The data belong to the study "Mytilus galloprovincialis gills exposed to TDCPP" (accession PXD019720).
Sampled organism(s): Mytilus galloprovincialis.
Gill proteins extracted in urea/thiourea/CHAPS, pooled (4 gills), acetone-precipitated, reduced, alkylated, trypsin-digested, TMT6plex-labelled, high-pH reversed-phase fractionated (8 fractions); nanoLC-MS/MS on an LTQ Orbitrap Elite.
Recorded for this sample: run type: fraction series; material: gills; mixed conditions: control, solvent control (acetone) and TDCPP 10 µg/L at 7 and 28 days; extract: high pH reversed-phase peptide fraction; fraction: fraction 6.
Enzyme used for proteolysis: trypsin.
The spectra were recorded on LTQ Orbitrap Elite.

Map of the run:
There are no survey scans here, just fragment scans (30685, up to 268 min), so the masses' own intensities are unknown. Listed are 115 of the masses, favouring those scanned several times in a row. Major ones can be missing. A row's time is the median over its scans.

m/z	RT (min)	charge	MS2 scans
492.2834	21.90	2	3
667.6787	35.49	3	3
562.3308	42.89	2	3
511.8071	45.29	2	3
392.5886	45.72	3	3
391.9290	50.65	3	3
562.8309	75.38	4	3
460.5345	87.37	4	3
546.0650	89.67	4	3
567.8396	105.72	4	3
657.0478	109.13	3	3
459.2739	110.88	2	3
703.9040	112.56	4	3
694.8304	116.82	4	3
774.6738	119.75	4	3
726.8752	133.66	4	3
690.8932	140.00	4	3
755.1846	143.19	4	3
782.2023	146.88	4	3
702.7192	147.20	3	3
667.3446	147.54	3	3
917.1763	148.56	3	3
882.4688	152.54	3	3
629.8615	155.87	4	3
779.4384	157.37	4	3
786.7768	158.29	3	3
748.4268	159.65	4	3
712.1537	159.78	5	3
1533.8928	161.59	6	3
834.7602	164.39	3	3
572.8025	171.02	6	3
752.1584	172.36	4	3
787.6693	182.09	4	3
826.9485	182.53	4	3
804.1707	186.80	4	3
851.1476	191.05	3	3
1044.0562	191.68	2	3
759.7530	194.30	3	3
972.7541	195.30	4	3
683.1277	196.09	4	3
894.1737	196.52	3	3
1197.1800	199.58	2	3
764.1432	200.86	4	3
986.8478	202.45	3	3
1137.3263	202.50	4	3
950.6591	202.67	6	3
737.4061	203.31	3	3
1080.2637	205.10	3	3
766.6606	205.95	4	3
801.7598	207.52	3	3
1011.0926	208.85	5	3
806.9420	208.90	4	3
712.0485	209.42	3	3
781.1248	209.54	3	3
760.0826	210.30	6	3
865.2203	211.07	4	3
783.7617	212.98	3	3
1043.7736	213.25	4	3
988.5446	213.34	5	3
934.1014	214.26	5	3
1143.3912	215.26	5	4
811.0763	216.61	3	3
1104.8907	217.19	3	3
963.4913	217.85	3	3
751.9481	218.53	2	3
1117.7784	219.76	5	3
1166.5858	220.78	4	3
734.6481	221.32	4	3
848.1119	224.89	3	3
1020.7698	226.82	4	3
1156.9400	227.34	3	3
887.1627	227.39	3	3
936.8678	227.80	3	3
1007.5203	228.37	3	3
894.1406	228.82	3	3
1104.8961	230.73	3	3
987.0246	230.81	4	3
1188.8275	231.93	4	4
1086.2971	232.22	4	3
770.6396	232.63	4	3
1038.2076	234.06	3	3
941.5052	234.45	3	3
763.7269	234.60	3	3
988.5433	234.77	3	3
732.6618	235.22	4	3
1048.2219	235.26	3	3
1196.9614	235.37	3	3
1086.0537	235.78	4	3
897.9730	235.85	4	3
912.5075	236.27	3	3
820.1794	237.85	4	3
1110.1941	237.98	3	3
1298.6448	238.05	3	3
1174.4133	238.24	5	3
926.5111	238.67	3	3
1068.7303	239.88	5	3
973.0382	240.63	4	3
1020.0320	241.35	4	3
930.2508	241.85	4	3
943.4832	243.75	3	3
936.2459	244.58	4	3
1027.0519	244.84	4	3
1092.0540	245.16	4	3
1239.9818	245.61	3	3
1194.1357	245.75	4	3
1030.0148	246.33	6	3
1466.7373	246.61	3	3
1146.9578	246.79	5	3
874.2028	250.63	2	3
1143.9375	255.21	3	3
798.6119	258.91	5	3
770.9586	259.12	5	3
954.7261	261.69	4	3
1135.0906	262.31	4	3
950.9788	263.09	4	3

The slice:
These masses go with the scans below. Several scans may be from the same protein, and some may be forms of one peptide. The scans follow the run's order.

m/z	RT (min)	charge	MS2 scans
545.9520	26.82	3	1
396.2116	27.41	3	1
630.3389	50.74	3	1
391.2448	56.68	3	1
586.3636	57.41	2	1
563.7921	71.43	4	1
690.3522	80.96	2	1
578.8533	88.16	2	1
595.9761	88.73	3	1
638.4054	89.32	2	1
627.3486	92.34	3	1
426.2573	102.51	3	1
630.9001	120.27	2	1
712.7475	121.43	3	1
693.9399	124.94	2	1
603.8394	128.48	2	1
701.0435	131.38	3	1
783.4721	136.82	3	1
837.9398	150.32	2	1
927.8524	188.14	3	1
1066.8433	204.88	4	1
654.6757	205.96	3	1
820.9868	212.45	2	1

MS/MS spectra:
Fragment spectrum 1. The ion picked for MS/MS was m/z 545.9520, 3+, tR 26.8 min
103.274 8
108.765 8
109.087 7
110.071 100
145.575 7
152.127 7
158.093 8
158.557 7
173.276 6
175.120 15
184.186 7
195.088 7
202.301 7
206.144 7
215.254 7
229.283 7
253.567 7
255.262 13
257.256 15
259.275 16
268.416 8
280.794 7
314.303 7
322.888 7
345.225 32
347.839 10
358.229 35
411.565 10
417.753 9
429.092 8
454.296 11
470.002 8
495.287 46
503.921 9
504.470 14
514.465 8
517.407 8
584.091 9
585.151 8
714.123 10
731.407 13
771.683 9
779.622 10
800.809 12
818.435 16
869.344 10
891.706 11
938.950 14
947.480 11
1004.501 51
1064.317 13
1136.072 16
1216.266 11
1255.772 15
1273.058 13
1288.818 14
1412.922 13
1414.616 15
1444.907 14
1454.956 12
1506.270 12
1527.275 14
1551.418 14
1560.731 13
Peptide call: (tmt)-QHHGESGLTDAVR (prob. 0.99)
Fragment matches:
| m/z | ion |
|---|---|
| 175.120 | y(1) |
| 345.225 | y(3) |
| 731.407 | y(7) |
| 818.435 | y(8) |
| 947.480 | y(9) |
| 1004.501 | y(10) |
| 358.229 | b(1) |
| 495.287 | b(2) |
| 158.093 | y(1)-NH3 |
| 110.071 | imm(H) |

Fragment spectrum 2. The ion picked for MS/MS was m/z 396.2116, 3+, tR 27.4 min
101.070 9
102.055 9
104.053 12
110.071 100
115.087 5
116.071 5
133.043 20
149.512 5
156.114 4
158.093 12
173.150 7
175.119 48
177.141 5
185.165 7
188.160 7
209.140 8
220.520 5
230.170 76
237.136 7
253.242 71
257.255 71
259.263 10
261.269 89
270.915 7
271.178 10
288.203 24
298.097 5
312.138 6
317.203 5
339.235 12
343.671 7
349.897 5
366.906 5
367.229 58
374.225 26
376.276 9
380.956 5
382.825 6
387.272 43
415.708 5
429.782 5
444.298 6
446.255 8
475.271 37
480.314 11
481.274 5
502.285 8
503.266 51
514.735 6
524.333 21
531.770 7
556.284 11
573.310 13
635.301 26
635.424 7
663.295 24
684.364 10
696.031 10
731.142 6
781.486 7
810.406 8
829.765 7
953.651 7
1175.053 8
Peptide call: (tmt)-SGEC(cam)HVLR (prob. 0.99)
Fragment matches:
| m/z | ion |
|---|---|
| 175.119 | y(1) |
| 288.203 | y(2) |
| 387.272 | y(3) |
| 524.333 | y(4) |
| 684.364 | y(5) |
| 317.203 | b(1) |
| 374.225 | b(2) |
| 503.266 | b(3) |
| 663.295 | b(4) |
| 158.093 | y(1)-NH3 |
| 271.178 | y(2)-NH3 |
| 475.271 | a(3) |
| 635.301 | a(4) |
| 102.055 | imm(E) |
| 110.071 | imm(H) |
| 133.043 | imm(C(cam)) |
| 230.170 | tag ion |

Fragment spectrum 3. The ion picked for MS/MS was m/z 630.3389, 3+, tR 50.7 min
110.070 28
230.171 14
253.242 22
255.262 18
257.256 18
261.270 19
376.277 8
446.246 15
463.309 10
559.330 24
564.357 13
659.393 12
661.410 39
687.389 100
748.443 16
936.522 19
Peptide call: (tmt)-SELQHESTSPTSK(tmt) (prob. 0.99)
Fragment matches:
| m/z | ion |
|---|---|
| 376.277 | y(1) |
| 463.309 | y(2) |
| 564.357 | y(3) |
| 661.410 | y(4) |
| 748.443 | y(5) |
| 936.522 | y(7) |
| 446.246 | b(2) |
| 559.330 | b(3) |
| 687.389 | b(4) |
| 659.393 | a(4) |
| 110.070 | imm(H) |
| 230.171 | tag ion |

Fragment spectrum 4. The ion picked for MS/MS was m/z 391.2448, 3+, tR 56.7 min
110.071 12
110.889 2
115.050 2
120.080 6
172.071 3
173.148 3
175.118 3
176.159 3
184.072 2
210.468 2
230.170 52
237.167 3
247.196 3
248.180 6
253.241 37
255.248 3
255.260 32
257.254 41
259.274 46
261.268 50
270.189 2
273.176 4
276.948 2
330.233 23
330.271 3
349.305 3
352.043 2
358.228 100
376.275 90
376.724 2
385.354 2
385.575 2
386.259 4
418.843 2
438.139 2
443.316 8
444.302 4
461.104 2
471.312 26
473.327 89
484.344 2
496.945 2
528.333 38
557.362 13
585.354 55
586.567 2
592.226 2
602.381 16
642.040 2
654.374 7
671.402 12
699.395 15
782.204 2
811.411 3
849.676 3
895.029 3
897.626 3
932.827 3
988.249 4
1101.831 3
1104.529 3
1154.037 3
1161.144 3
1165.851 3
Peptide call: (tmt)-QLGGNPK(tmt) (prob. 0.99)
Fragment matches:
| m/z | ion |
|---|---|
| 376.275 | y(1) |
| 473.327 | y(2) |
| 237.167 | y(2)++ |
| 358.228 | b(1) |
| 471.312 | b(2) |
| 528.333 | b(3) |
| 585.354 | b(4) |
| 699.395 | b(5) |
| 330.233 | a(1) |
| 443.316 | a(2) |
| 557.362 | a(4) |
| 671.402 | a(5) |
| 115.050 | GG internal |
| 172.071 | GN internal |
| 230.170 | tag ion |

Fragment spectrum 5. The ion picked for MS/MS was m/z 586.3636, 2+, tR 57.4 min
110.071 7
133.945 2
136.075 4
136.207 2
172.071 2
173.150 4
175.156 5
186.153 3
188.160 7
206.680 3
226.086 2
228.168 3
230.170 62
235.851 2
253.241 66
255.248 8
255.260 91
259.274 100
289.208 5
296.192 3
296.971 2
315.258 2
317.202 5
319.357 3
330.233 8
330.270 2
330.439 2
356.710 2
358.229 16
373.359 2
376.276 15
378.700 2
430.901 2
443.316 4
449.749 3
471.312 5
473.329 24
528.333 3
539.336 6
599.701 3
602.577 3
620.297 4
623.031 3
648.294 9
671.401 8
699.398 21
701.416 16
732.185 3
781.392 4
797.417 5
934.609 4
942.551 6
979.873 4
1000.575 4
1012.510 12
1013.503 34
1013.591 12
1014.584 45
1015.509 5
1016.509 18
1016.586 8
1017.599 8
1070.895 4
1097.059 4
Same neutral mass as scan 4, in a different charge state. Shared peaks include scan 4's b(1), b(2), b(3), b(5), y(1) and y(2).
Peptide call: (tmt)-QLGGNPK(tmt) (prob. 0.95)
Fragment matches:
| m/z | ion |
|---|---|
| 376.276 | y(1) |
| 473.329 | y(2) |
| 701.416 | y(5) |
| 358.229 | b(1) |
| 471.312 | b(2) |
| 528.333 | b(3) |
| 699.398 | b(5) |
| 330.233 | a(1) |
| 443.316 | a(2) |
| 671.401 | a(5) |
| 230.170 | tag ion |

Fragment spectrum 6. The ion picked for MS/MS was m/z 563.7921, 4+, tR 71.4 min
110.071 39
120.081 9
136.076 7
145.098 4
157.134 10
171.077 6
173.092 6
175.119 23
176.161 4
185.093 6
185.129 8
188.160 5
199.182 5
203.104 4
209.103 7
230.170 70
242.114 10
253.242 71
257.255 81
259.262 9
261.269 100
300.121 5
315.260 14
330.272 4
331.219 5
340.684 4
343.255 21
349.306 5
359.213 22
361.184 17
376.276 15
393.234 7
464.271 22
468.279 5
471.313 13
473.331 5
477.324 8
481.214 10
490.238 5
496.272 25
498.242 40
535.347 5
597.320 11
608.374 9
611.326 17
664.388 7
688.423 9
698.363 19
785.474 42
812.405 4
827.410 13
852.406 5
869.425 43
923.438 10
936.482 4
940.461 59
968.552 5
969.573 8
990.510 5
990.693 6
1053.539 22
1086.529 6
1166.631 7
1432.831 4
Peptide call: (tmt)-EHTTESTALLAGNSIHADR (prob. 0.99)
Fragment matches:
| m/z | ion |
|---|---|
| 175.119 | y(1) |
| 361.184 | y(3) |
| 498.242 | y(4) |
| 611.326 | y(5) |
| 812.405 | y(7) |
| 869.425 | y(8) |
| 940.461 | y(9) |
| 1053.539 | y(10) |
| 1166.631 | y(11) |
| 359.213 | b(1) |
| 496.272 | b(2) |
| 597.320 | b(3) |
| 698.363 | b(4) |
| 827.410 | b(5) |
| 1086.529 | b(8) |
| 481.214 | y(4)-NH3 |
| 923.438 | y(9)-NH3 |
| 340.684 | b(4)-H2O++ |
| 331.219 | a(1) |
| 468.279 | a(2) |
| 110.071 | imm(H) |
| 230.170 | tag ion |

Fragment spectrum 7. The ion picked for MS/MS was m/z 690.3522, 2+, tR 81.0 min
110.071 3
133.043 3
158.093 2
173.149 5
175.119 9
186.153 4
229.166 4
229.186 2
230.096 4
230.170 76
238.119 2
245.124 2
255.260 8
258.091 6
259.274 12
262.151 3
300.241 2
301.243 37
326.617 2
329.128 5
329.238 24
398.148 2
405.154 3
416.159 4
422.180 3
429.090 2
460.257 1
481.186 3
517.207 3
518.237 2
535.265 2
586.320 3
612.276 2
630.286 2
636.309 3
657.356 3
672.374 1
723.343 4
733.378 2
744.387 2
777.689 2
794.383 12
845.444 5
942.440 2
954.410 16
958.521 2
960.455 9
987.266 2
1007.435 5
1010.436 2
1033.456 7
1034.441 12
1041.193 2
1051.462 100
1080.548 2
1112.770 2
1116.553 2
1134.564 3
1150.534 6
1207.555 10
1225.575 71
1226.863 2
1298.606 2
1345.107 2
Peptide call: (tmt)-VPC(cam)ASTLC(cam)SR (prob. 0.99)
Fragment matches:
| m/z | ion |
|---|---|
| 175.119 | y(1) |
| 262.151 | y(2) |
| 422.180 | y(3) |
| 535.265 | y(4) |
| 636.309 | y(5) |
| 723.343 | y(6) |
| 794.383 | y(7) |
| 954.410 | y(8) |
| 1051.462 | y(9) |
| 329.238 | b(1) |
| 586.320 | b(3) |
| 657.356 | b(4) |
| 744.387 | b(5) |
| 845.444 | b(6) |
| 958.521 | b(7) |
| 158.093 | y(1)-NH3 |
| 245.124 | y(2)-NH3 |
| 405.154 | y(3)-NH3 |
| 518.237 | y(4)-NH3 |
| 1033.456 | y(9)-H2O |
| 1034.441 | y(9)-NH3 |
| 301.243 | a(1) |
| 230.096 | PC(cam)-CO internal |
| 258.091 | PC(cam) internal |
| 329.128 | PC(cam)A internal |
| 416.159 | PC(cam)AS internal |
| 517.207 | PC(cam)AST internal |
| 630.286 | PC(cam)ASTL internal |
| 133.043 | imm(C(cam)) |
| 230.170 | tag ion |

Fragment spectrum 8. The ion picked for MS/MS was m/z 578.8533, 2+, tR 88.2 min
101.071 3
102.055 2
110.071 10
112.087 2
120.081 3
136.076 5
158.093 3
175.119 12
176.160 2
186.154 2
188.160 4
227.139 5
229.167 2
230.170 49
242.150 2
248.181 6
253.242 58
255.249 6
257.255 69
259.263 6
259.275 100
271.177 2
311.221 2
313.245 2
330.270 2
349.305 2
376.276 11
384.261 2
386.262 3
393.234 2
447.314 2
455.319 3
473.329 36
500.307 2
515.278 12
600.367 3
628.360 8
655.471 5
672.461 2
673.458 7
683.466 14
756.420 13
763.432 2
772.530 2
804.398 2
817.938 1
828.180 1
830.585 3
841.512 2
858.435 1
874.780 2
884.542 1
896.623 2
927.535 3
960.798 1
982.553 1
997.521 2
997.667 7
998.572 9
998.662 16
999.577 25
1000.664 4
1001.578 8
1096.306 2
Peptide call: (tmt)-GNNIQLLR (prob. 0.90)
Fragment matches:
| m/z | ion |
|---|---|
| 175.119 | y(1) |
| 515.278 | b(3) |
| 628.360 | b(4) |
| 756.420 | b(5) |
| 158.093 | y(1)-NH3 |
| 271.177 | y(2)-NH3 |
| 384.261 | y(3)-NH3 |
| 600.367 | a(4) |
| 101.071 | imm(Q) |
| 112.087 | imm(R-NH3) |
| 230.170 | tag ion |

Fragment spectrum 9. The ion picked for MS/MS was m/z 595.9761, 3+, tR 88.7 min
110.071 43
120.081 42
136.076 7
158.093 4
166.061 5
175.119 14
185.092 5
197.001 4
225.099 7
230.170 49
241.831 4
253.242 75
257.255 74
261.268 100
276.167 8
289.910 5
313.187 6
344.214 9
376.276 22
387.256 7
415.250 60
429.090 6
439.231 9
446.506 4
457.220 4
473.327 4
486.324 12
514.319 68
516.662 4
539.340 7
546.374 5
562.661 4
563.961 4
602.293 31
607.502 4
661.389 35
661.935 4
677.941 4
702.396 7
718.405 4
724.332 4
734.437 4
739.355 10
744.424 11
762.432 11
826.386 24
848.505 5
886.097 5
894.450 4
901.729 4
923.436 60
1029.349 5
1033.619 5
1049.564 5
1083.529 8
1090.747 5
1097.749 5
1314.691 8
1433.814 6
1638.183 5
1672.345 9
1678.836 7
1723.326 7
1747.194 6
Peptide call: (tmt)-NAVFTTPSHYYTR (prob. 0.99)
Fragment matches:
| m/z | ion |
|---|---|
| 175.119 | y(1) |
| 276.167 | y(2) |
| 439.231 | y(3) |
| 602.293 | y(4) |
| 739.355 | y(5) |
| 826.386 | y(6) |
| 923.436 | y(7) |
| 344.214 | b(1) |
| 415.250 | b(2) |
| 514.319 | b(3) |
| 661.389 | b(4) |
| 762.432 | b(5) |
| 158.093 | y(1)-NH3 |
| 744.424 | b(5)-H2O |
| 387.256 | a(2) |
| 486.324 | a(3) |
| 734.437 | a(5) |
| 185.092 | PS internal |
| 225.099 | SH internal |
| 110.071 | imm(H) |
| 120.081 | imm(F) |
| 136.076 | imm(Y) |
| 230.170 | tag ion |

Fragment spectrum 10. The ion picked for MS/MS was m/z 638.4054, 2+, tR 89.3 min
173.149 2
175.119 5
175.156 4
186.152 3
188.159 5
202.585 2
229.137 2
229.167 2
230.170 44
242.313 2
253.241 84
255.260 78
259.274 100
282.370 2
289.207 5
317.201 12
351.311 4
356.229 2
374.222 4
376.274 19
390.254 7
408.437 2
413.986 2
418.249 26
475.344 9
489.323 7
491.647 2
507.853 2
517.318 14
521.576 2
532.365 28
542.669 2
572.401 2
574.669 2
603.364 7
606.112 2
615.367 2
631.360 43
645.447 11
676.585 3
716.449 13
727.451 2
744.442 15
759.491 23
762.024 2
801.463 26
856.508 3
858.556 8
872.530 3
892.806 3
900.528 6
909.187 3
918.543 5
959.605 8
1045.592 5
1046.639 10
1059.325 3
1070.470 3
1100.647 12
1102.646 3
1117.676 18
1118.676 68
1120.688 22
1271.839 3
Peptide call: (tmt)-STVNIGVK(tmt) (prob. 0.99)
Fragment matches:
| m/z | ion |
|---|---|
| 376.274 | y(1) |
| 475.344 | y(2) |
| 532.365 | y(3) |
| 645.447 | y(4) |
| 759.491 | y(5) |
| 858.556 | y(6) |
| 959.605 | y(7) |
| 317.201 | b(1) |
| 418.249 | b(2) |
| 517.318 | b(3) |
| 631.360 | b(4) |
| 744.442 | b(5) |
| 801.463 | b(6) |
| 900.528 | b(7) |
| 289.207 | a(1) |
| 390.254 | a(2) |
| 489.323 | a(3) |
| 603.364 | a(4) |
| 716.449 | a(5) |
| 230.170 | tag ion |

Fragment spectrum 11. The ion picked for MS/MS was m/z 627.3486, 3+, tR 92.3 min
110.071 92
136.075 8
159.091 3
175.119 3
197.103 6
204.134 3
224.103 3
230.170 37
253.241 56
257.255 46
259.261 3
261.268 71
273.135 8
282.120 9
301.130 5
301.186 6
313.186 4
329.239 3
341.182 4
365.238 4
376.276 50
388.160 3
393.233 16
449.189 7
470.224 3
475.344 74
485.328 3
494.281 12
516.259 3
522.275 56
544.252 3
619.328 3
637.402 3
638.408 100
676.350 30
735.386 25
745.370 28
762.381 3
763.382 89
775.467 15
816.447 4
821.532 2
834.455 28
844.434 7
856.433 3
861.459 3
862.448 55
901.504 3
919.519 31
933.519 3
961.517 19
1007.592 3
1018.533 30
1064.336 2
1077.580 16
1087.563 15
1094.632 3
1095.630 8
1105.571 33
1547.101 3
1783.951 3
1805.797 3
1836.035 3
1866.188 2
Peptide call: (tmt)-YEPGSVVGSHYVK(tmt) (prob. 0.75)
Fragment matches:
| m/z | ion |
|---|---|
| 376.276 | y(1) |
| 475.344 | y(2) |
| 638.408 | y(3) |
| 775.467 | y(4) |
| 919.519 | y(6) |
| 393.233 | b(1) |
| 522.275 | b(2) |
| 619.328 | b(3) |
| 676.350 | b(4) |
| 763.382 | b(5) |
| 862.448 | b(6) |
| 961.517 | b(7) |
| 1018.533 | b(8) |
| 1105.571 | b(9) |
| 901.504 | y(6)-H2O |
| 745.370 | b(5)-H2O |
| 844.434 | b(6)-H2O |
| 1087.563 | b(9)-H2O |
| 365.238 | a(1) |
| 494.281 | a(2) |
| 735.386 | a(5) |
| 834.455 | a(6) |
| 933.519 | a(7) |
| 1077.580 | a(9) |
| 273.135 | HY-CO internal |
| 282.120 | GSH internal |
| 301.130 | HY internal |
| 341.182 | PGSV internal |
| 388.160 | SHY internal |
| 110.071 | imm(H) |
| 136.075 | imm(Y) |
| 230.170 | tag ion |

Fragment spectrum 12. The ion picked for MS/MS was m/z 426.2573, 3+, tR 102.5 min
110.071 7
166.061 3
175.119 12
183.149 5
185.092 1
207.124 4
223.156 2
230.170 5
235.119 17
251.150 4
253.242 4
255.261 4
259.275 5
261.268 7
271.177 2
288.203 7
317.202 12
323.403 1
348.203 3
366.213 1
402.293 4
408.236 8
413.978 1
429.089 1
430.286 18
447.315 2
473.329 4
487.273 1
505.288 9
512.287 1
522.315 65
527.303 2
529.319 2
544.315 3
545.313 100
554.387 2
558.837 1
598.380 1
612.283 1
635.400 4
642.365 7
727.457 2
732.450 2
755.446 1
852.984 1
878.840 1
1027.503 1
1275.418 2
Peptide call: (tmt)-SLDPLPHLR (prob. 0.99)
Fragment matches:
| m/z | ion |
|---|---|
| 175.119 | y(1) |
| 288.203 | y(2) |
| 522.315 | y(4) |
| 635.400 | y(5) |
| 732.450 | y(6) |
| 317.202 | b(1) |
| 430.286 | b(2) |
| 545.313 | b(3) |
| 642.365 | b(4) |
| 755.446 | b(5) |
| 271.177 | y(2)-NH3 |
| 408.236 | y(3)-NH3 |
| 505.288 | y(4)-NH3 |
| 527.303 | b(3)-H2O |
| 402.293 | a(2) |
| 727.457 | a(5) |
| 207.124 | PH-CO internal |
| 223.156 | HL-CO internal |
| 235.119 | PH internal |
| 251.150 | HL internal |
| 348.203 | LPH internal |
| 110.071 | imm(H) |
| 230.170 | tag ion |

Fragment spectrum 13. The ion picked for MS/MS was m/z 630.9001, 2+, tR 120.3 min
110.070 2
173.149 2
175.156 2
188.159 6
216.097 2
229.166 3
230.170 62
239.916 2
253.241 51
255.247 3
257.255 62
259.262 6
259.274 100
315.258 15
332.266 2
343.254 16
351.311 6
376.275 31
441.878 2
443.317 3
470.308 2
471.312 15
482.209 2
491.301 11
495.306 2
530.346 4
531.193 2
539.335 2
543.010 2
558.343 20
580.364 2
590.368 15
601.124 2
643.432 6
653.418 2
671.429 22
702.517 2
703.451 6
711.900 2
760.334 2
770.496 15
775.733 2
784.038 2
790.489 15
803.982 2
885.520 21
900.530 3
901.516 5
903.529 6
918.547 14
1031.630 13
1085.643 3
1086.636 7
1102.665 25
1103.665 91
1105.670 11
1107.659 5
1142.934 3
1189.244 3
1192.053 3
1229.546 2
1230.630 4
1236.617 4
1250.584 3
Peptide call: (tmt)-LQSLVDK(tmt) (prob. 0.98)
Fragment matches:
| m/z | ion |
|---|---|
| 376.275 | y(1) |
| 491.301 | y(2) |
| 590.368 | y(3) |
| 703.451 | y(4) |
| 790.489 | y(5) |
| 918.547 | y(6) |
| 343.254 | b(1) |
| 471.312 | b(2) |
| 558.343 | b(3) |
| 671.429 | b(4) |
| 770.496 | b(5) |
| 885.520 | b(6) |
| 900.530 | y(6)-H2O |
| 901.516 | y(6)-NH3 |
| 653.418 | b(4)-H2O |
| 315.258 | a(1) |
| 443.317 | a(2) |
| 530.346 | a(3) |
| 643.432 | a(4) |
| 230.170 | tag ion |

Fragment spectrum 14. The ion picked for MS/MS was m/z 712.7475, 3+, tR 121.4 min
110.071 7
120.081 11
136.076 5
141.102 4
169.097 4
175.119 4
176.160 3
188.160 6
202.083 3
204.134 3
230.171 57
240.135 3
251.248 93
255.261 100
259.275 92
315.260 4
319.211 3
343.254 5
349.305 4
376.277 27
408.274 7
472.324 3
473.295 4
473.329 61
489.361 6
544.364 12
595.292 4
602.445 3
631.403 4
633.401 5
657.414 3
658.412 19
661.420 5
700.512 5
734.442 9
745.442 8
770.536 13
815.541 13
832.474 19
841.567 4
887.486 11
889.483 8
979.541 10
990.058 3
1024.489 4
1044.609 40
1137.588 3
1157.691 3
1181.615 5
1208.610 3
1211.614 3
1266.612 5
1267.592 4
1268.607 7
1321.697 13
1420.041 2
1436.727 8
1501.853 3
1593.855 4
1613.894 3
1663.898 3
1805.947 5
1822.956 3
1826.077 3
Peptide call: (tmt)-LK(tmt)N(deam)GGDIFSSNAPK(tmt) (prob. 0.99)
Fragment matches:
| m/z | ion |
|---|---|
| 376.277 | y(1) |
| 473.329 | y(2) |
| 544.364 | y(3) |
| 658.412 | y(4) |
| 745.442 | y(5) |
| 832.474 | y(6) |
| 979.541 | y(7) |
| 1321.697 | y(11) |
| 1436.727 | y(12) |
| 343.254 | b(1) |
| 700.512 | b(2) |
| 815.541 | b(3) |
| 408.274 | b(3)++ |
| 1044.609 | b(6) |
| 1157.691 | b(7) |
| 1663.898 | b(12) |
| 315.260 | a(1) |
| 120.081 | imm(F) |
| 230.171 | tag ion |

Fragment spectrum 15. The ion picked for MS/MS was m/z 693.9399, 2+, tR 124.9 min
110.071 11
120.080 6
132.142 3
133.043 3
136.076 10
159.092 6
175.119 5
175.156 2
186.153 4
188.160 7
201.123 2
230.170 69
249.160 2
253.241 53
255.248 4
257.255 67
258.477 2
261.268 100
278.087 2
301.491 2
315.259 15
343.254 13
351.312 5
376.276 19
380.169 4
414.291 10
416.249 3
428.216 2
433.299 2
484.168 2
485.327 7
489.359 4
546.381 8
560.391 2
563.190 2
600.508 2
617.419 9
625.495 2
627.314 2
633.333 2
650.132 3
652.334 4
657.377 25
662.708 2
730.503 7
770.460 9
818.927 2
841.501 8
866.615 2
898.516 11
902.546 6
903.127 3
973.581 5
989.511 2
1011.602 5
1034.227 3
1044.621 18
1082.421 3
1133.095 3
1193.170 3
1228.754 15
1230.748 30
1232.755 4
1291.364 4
Peptide call: (tmt)-IAAGDIAGIK(tmt) (prob. 0.99)
Fragment matches:
| m/z | ion |
|---|---|
| 376.276 | y(1) |
| 489.359 | y(2) |
| 546.381 | y(3) |
| 617.419 | y(4) |
| 730.503 | y(5) |
| 902.546 | y(7) |
| 973.581 | y(8) |
| 1044.621 | y(9) |
| 343.254 | b(1) |
| 414.291 | b(2) |
| 485.327 | b(3) |
| 657.377 | b(5) |
| 770.460 | b(6) |
| 841.501 | b(7) |
| 898.516 | b(8) |
| 1011.602 | b(9) |
| 315.259 | a(1) |
| 230.170 | tag ion |

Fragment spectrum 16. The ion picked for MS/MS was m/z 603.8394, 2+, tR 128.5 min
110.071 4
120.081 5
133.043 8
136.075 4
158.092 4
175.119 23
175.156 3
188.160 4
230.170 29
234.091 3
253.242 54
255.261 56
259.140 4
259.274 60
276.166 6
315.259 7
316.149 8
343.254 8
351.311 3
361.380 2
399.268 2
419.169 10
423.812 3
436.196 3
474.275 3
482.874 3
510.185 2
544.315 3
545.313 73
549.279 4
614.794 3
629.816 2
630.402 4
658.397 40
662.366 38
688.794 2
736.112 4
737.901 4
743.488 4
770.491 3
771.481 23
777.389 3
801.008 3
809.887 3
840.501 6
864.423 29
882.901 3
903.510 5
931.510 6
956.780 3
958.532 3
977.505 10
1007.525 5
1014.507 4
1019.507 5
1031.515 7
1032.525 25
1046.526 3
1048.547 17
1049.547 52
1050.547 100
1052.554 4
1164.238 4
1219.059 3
Peptide call: (tmt)-LSDILC(cam)TR (prob. 0.99)
Fragment matches:
| m/z | ion |
|---|---|
| 175.119 | y(1) |
| 276.166 | y(2) |
| 436.196 | y(3) |
| 549.279 | y(4) |
| 662.366 | y(5) |
| 777.389 | y(6) |
| 864.423 | y(7) |
| 343.254 | b(1) |
| 545.313 | b(3) |
| 658.397 | b(4) |
| 771.481 | b(5) |
| 931.510 | b(6) |
| 158.092 | y(1)-NH3 |
| 259.140 | y(2)-NH3 |
| 419.169 | y(3)-NH3 |
| 315.259 | a(1) |
| 630.402 | a(4) |
| 743.488 | a(5) |
| 903.510 | a(6) |
| 316.149 | SDI internal |
| 133.043 | imm(C(cam)) |
| 230.170 | tag ion |

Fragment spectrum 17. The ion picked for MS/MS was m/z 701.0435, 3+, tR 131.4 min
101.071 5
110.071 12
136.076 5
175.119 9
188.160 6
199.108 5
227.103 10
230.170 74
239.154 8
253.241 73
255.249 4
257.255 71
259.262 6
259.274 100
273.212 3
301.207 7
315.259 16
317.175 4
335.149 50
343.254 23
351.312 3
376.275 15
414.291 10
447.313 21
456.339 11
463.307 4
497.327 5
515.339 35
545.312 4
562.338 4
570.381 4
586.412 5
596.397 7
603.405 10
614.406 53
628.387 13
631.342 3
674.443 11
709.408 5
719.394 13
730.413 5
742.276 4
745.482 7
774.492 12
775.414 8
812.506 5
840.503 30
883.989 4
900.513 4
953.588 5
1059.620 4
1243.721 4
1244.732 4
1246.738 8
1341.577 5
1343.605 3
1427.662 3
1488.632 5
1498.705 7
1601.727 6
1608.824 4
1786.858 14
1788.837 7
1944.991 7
Peptide call: (tmt)-LLFAAAGK(tmt)EYEDC(cam)R (prob. 0.99)
Fragment matches:
| m/z | ion |
|---|---|
| 175.119 | y(1) |
| 335.149 | y(2) |
| 742.276 | y(5) |
| 1498.705 | y(11) |
| 343.254 | b(1) |
| 456.339 | b(2) |
| 603.405 | b(3) |
| 674.443 | b(4) |
| 745.482 | b(5) |
| 883.989 | b(12)++ |
| 315.259 | a(1) |
| 136.076 | imm(Y) |
| 230.170 | tag ion |

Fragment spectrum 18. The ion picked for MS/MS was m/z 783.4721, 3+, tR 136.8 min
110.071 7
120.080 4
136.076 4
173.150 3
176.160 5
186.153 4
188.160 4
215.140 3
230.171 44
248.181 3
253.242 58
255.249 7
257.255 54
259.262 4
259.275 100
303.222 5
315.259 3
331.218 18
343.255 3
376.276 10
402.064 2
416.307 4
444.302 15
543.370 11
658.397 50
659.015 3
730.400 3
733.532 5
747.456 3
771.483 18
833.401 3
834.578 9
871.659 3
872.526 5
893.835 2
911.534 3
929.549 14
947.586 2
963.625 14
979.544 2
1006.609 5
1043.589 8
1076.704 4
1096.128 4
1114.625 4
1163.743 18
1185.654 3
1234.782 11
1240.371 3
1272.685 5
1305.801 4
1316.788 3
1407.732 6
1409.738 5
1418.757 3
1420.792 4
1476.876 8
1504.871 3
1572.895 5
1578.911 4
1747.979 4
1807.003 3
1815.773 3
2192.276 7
Peptide call: (tmt)-TLVDLTGNAASIETK(tmt)K(tmt) (prob. 0.99)
Fragment matches:
| m/z | ion |
|---|---|
| 376.276 | y(1) |
| 733.532 | y(2) |
| 834.578 | y(3) |
| 963.625 | y(4) |
| 1076.704 | y(5) |
| 1163.743 | y(6) |
| 1234.782 | y(7) |
| 1305.801 | y(8) |
| 1476.876 | y(10) |
| 331.218 | b(1) |
| 444.302 | b(2) |
| 543.370 | b(3) |
| 658.397 | b(4) |
| 771.483 | b(5) |
| 872.526 | b(6) |
| 929.549 | b(7) |
| 1043.589 | b(8) |
| 1114.625 | b(9) |
| 1185.654 | b(10) |
| 1272.685 | b(11) |
| 911.534 | b(7)-H2O |
| 303.222 | a(1) |
| 416.307 | a(2) |
| 230.171 | tag ion |

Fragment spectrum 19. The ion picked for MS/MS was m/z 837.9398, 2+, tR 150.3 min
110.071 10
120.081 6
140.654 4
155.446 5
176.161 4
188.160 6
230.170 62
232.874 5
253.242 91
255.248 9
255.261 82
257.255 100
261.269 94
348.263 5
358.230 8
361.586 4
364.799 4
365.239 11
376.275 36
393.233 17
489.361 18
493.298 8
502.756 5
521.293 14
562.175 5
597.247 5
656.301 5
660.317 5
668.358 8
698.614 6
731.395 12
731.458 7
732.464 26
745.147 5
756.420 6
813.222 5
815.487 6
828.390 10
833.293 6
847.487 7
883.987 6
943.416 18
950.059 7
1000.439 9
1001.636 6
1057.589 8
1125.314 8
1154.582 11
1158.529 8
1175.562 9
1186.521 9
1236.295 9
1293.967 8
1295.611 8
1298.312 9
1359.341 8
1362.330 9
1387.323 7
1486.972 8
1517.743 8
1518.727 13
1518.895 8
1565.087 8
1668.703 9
Peptide call: (tmt)-YQFC(cam)N(deam)GWIK(tmt) (prob. 0.99)
Fragment matches:
| m/z | ion |
|---|---|
| 376.275 | y(1) |
| 489.361 | y(2) |
| 732.464 | y(4) |
| 847.487 | y(5) |
| 1154.582 | y(7) |
| 393.233 | b(1) |
| 521.293 | b(2) |
| 668.358 | b(3) |
| 828.390 | b(4) |
| 943.416 | b(5) |
| 1000.439 | b(6) |
| 1186.521 | b(7) |
| 365.239 | a(1) |
| 493.298 | a(2) |
| 1158.529 | a(7) |
| 120.081 | imm(F) |
| 230.170 | tag ion |

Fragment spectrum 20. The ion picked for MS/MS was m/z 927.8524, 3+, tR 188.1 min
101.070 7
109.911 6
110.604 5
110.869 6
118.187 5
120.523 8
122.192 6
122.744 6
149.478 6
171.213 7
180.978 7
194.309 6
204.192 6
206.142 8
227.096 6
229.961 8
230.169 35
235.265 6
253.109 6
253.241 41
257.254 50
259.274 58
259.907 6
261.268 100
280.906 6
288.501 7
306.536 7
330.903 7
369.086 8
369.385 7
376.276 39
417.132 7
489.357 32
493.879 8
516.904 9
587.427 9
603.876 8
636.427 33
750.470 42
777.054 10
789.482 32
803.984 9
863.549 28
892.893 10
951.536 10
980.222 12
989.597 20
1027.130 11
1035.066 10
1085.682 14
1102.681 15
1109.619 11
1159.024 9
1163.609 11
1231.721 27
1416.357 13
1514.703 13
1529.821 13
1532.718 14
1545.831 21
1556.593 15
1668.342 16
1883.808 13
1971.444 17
Peptide call: (tmt)-K(tmt)SDISLENAEQNMLNFIK(tmt) (prob. 0.99)
Fragment matches:
| m/z | ion |
|---|---|
| 376.276 | y(1) |
| 489.357 | y(2) |
| 636.427 | y(3) |
| 750.470 | y(4) |
| 863.549 | y(5) |
| 587.427 | b(1) |
| 789.482 | b(3) |
| 989.597 | b(5) |
| 1102.681 | b(6) |
| 1231.721 | b(7) |
| 1545.831 | b(10) |
| 101.070 | imm(Q) |
| 230.169 | tag ion |

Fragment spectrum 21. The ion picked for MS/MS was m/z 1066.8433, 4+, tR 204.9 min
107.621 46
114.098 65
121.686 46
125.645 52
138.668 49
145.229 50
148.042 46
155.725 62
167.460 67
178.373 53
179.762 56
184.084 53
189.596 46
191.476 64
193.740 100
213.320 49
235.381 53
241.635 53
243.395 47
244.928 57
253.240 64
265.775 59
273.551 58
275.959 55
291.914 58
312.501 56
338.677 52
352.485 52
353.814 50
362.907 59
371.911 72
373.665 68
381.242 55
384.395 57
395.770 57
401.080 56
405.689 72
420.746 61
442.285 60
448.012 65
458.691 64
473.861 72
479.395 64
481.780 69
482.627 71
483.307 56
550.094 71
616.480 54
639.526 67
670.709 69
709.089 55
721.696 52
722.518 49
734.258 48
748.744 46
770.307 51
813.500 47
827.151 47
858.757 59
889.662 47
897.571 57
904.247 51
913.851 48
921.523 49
Peptide call: unassigned

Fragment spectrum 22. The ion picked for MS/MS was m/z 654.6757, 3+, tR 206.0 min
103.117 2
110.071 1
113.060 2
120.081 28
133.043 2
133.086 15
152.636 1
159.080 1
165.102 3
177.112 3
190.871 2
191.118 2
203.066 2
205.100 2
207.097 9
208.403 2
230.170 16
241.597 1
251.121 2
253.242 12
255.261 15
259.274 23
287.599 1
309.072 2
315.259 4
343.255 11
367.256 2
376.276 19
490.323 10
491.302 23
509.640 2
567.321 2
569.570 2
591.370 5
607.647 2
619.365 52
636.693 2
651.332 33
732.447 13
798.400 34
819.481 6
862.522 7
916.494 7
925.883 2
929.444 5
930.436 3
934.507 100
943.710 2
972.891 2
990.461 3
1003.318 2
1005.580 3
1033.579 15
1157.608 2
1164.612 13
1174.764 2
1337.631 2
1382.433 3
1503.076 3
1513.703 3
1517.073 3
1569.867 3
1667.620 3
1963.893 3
Peptide call: (tmt)-LFEISDVMFC(cam)DK(tmt) (prob. 0.99)
Fragment matches:
| m/z | ion |
|---|---|
| 376.276 | y(1) |
| 491.302 | y(2) |
| 651.332 | y(3) |
| 798.400 | y(4) |
| 929.444 | y(5) |
| 343.255 | b(1) |
| 490.323 | b(2) |
| 619.365 | b(3) |
| 732.447 | b(4) |
| 819.481 | b(5) |
| 934.507 | b(6) |
| 1033.579 | b(7) |
| 1164.612 | b(8) |
| 916.494 | b(6)-H2O |
| 315.259 | a(1) |
| 591.370 | a(3) |
| 1005.580 | a(7) |
| 203.066 | SD internal |
| 120.081 | imm(F) |
| 133.043 | imm(C(cam)) |
| 230.170 | tag ion |

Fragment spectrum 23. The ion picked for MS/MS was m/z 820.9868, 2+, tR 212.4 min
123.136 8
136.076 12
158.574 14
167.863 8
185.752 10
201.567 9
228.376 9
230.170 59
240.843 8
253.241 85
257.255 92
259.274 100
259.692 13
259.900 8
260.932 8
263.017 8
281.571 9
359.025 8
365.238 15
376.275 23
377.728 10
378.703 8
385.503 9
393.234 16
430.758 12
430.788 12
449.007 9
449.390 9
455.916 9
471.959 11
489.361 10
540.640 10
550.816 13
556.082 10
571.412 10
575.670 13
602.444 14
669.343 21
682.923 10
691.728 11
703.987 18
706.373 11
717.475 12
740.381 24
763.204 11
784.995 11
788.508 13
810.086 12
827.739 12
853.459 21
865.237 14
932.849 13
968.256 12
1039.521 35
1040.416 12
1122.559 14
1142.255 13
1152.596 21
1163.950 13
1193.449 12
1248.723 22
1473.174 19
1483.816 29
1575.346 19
Peptide call: (tmt)-YFEALADLIK(tmt) (prob. 0.99)
Fragment matches:
| m/z | ion |
|---|---|
| 376.275 | y(1) |
| 489.361 | y(2) |
| 602.444 | y(3) |
| 717.475 | y(4) |
| 788.508 | y(5) |
| 1248.723 | y(9) |
| 393.234 | b(1) |
| 669.343 | b(3) |
| 740.381 | b(4) |
| 853.459 | b(5) |
| 1039.521 | b(7) |
| 1152.596 | b(8) |
| 365.238 | a(1) |
| 136.076 | imm(Y) |
| 230.170 | tag ion |

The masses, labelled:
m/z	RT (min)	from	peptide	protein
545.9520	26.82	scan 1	(tmt)-QHHGESGLTDAVR	Oligoribonuclease (A0A8B6H775)
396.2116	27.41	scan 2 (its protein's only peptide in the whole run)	(tmt)-SGEC(cam)HVLR	Cyclic nucleotide-binding domain-containing protein (A0A8B6EWH8) (rests on one peptide)
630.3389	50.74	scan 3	(tmt)-SELQHESTSPTSK(tmt)	Pyridoxal-dependent decarboxylase domain-containing protein 1 (A0A8B6GC89)
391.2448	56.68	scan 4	(tmt)-QLGGNPK(tmt)	Dyp-type peroxidase C-terminal domain-containing protein (A0A8B6GYJ9)
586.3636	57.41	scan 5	(tmt)-QLGGNPK(tmt)	Dyp-type peroxidase C-terminal domain-containing protein (A0A8B6GYJ9)
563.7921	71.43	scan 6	(tmt)-EHTTESTALLAGNSIHADR	Oligoribonuclease (A0A8B6H775)
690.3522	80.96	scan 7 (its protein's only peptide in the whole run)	(tmt)-VPC(cam)ASTLC(cam)SR	Myticin C (H6BJN6) (rests on one peptide)
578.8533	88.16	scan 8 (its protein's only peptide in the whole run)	(tmt)-GNNIQLLR	Uncharacterized protein (A0A8B6FP06) (rests on one peptide)
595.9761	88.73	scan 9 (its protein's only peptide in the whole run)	(tmt)-NAVFTTPSHYYTR	Uncharacterized protein (A0A8B6H2K2) (rests on one peptide)
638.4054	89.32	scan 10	(tmt)-STVNIGVK(tmt)	RRM domain-containing protein (A0A8B6E7S3)
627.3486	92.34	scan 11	(tmt)-YEPGSVVGSHYVK(tmt) (uncertain)	-
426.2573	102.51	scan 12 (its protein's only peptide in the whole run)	(tmt)-SLDPLPHLR	Uncharacterized protein (A0A8B6F9D5) (rests on one peptide)
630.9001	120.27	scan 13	(tmt)-LQSLVDK(tmt)	Dyp-type peroxidase C-terminal domain-containing protein (A0A8B6GYJ9)
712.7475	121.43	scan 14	(tmt)-LK(tmt)N(deam)GGDIFSSNAPK(tmt)	WSC domain-containing protein (A0A8B6FL04)
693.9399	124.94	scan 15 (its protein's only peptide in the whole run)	(tmt)-IAAGDIAGIK(tmt)	Prolyl 4-hydroxylase (A0A8B6BN60) (rests on one peptide)
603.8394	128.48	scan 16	(tmt)-LSDILC(cam)TR	WSC domain-containing protein (A0A8B6FL04)
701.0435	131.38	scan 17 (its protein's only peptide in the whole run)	(tmt)-LLFAAAGK(tmt)EYEDC(cam)R	Prostaglandin-H2 D-isomerase / glutathione transferase (A0A8B6FMJ0) (rests on one peptide)
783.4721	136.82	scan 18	(tmt)-TLVDLTGNAASIETK(tmt)K(tmt)	RRM domain-containing protein (A0A8B6E7S3)
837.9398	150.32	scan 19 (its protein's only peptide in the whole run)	(tmt)-YQFC(cam)N(deam)GWIK(tmt)	Uncharacterized protein (A0A8B6EJW0) (rests on one peptide)
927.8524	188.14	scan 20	(tmt)-K(tmt)SDISLENAEQNMLNFIK(tmt)	Oligoribonuclease (A0A8B6H775)
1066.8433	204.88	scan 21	unlabelled	-
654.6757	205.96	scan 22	(tmt)-LFEISDVMFC(cam)DK(tmt)	Phenylalanyl-tRNA synthetase beta chain (A0A8B6DZJ3)
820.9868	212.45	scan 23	(tmt)-YFEALADLIK(tmt)	Pyridoxal-dependent decarboxylase domain-containing protein 1 (A0A8B6GC89)

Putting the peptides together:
- Scans 1, 6 and 20: 3 peptides of Oligoribonuclease (MGAL_10B022539, A0A8B6H775). These scans cover residues 103-152 of its 220 residues.
- Scans 3 and 23: 2 peptides of Pyridoxal-dependent decarboxylase domain-containing protein 1 (MGAL_10B068732, A0A8B6GC89). These scans cover residues 713-722 and 832-844 of its 883 residues.
- Scans 4, 5 and 13: 2 peptides of Dyp-type peroxidase C-terminal domain-containing protein (MGAL_10B038734, A0A8B6GYJ9). These scans cover residues 117-123 and 149-155 of its 385 residues.
- Scans 10 and 18: 2 peptides of RRM domain-containing protein (MGAL_10B048552, A0A8B6E7S3). These scans cover residues 146-153 and 190-205 of its 379 residues.
- Scans 14 and 16: 2 peptides of WSC domain-containing protein (MGAL_10B035930, A0A8B6FL04). These scans cover residues 106-119 and 545-552 of its 559 residues.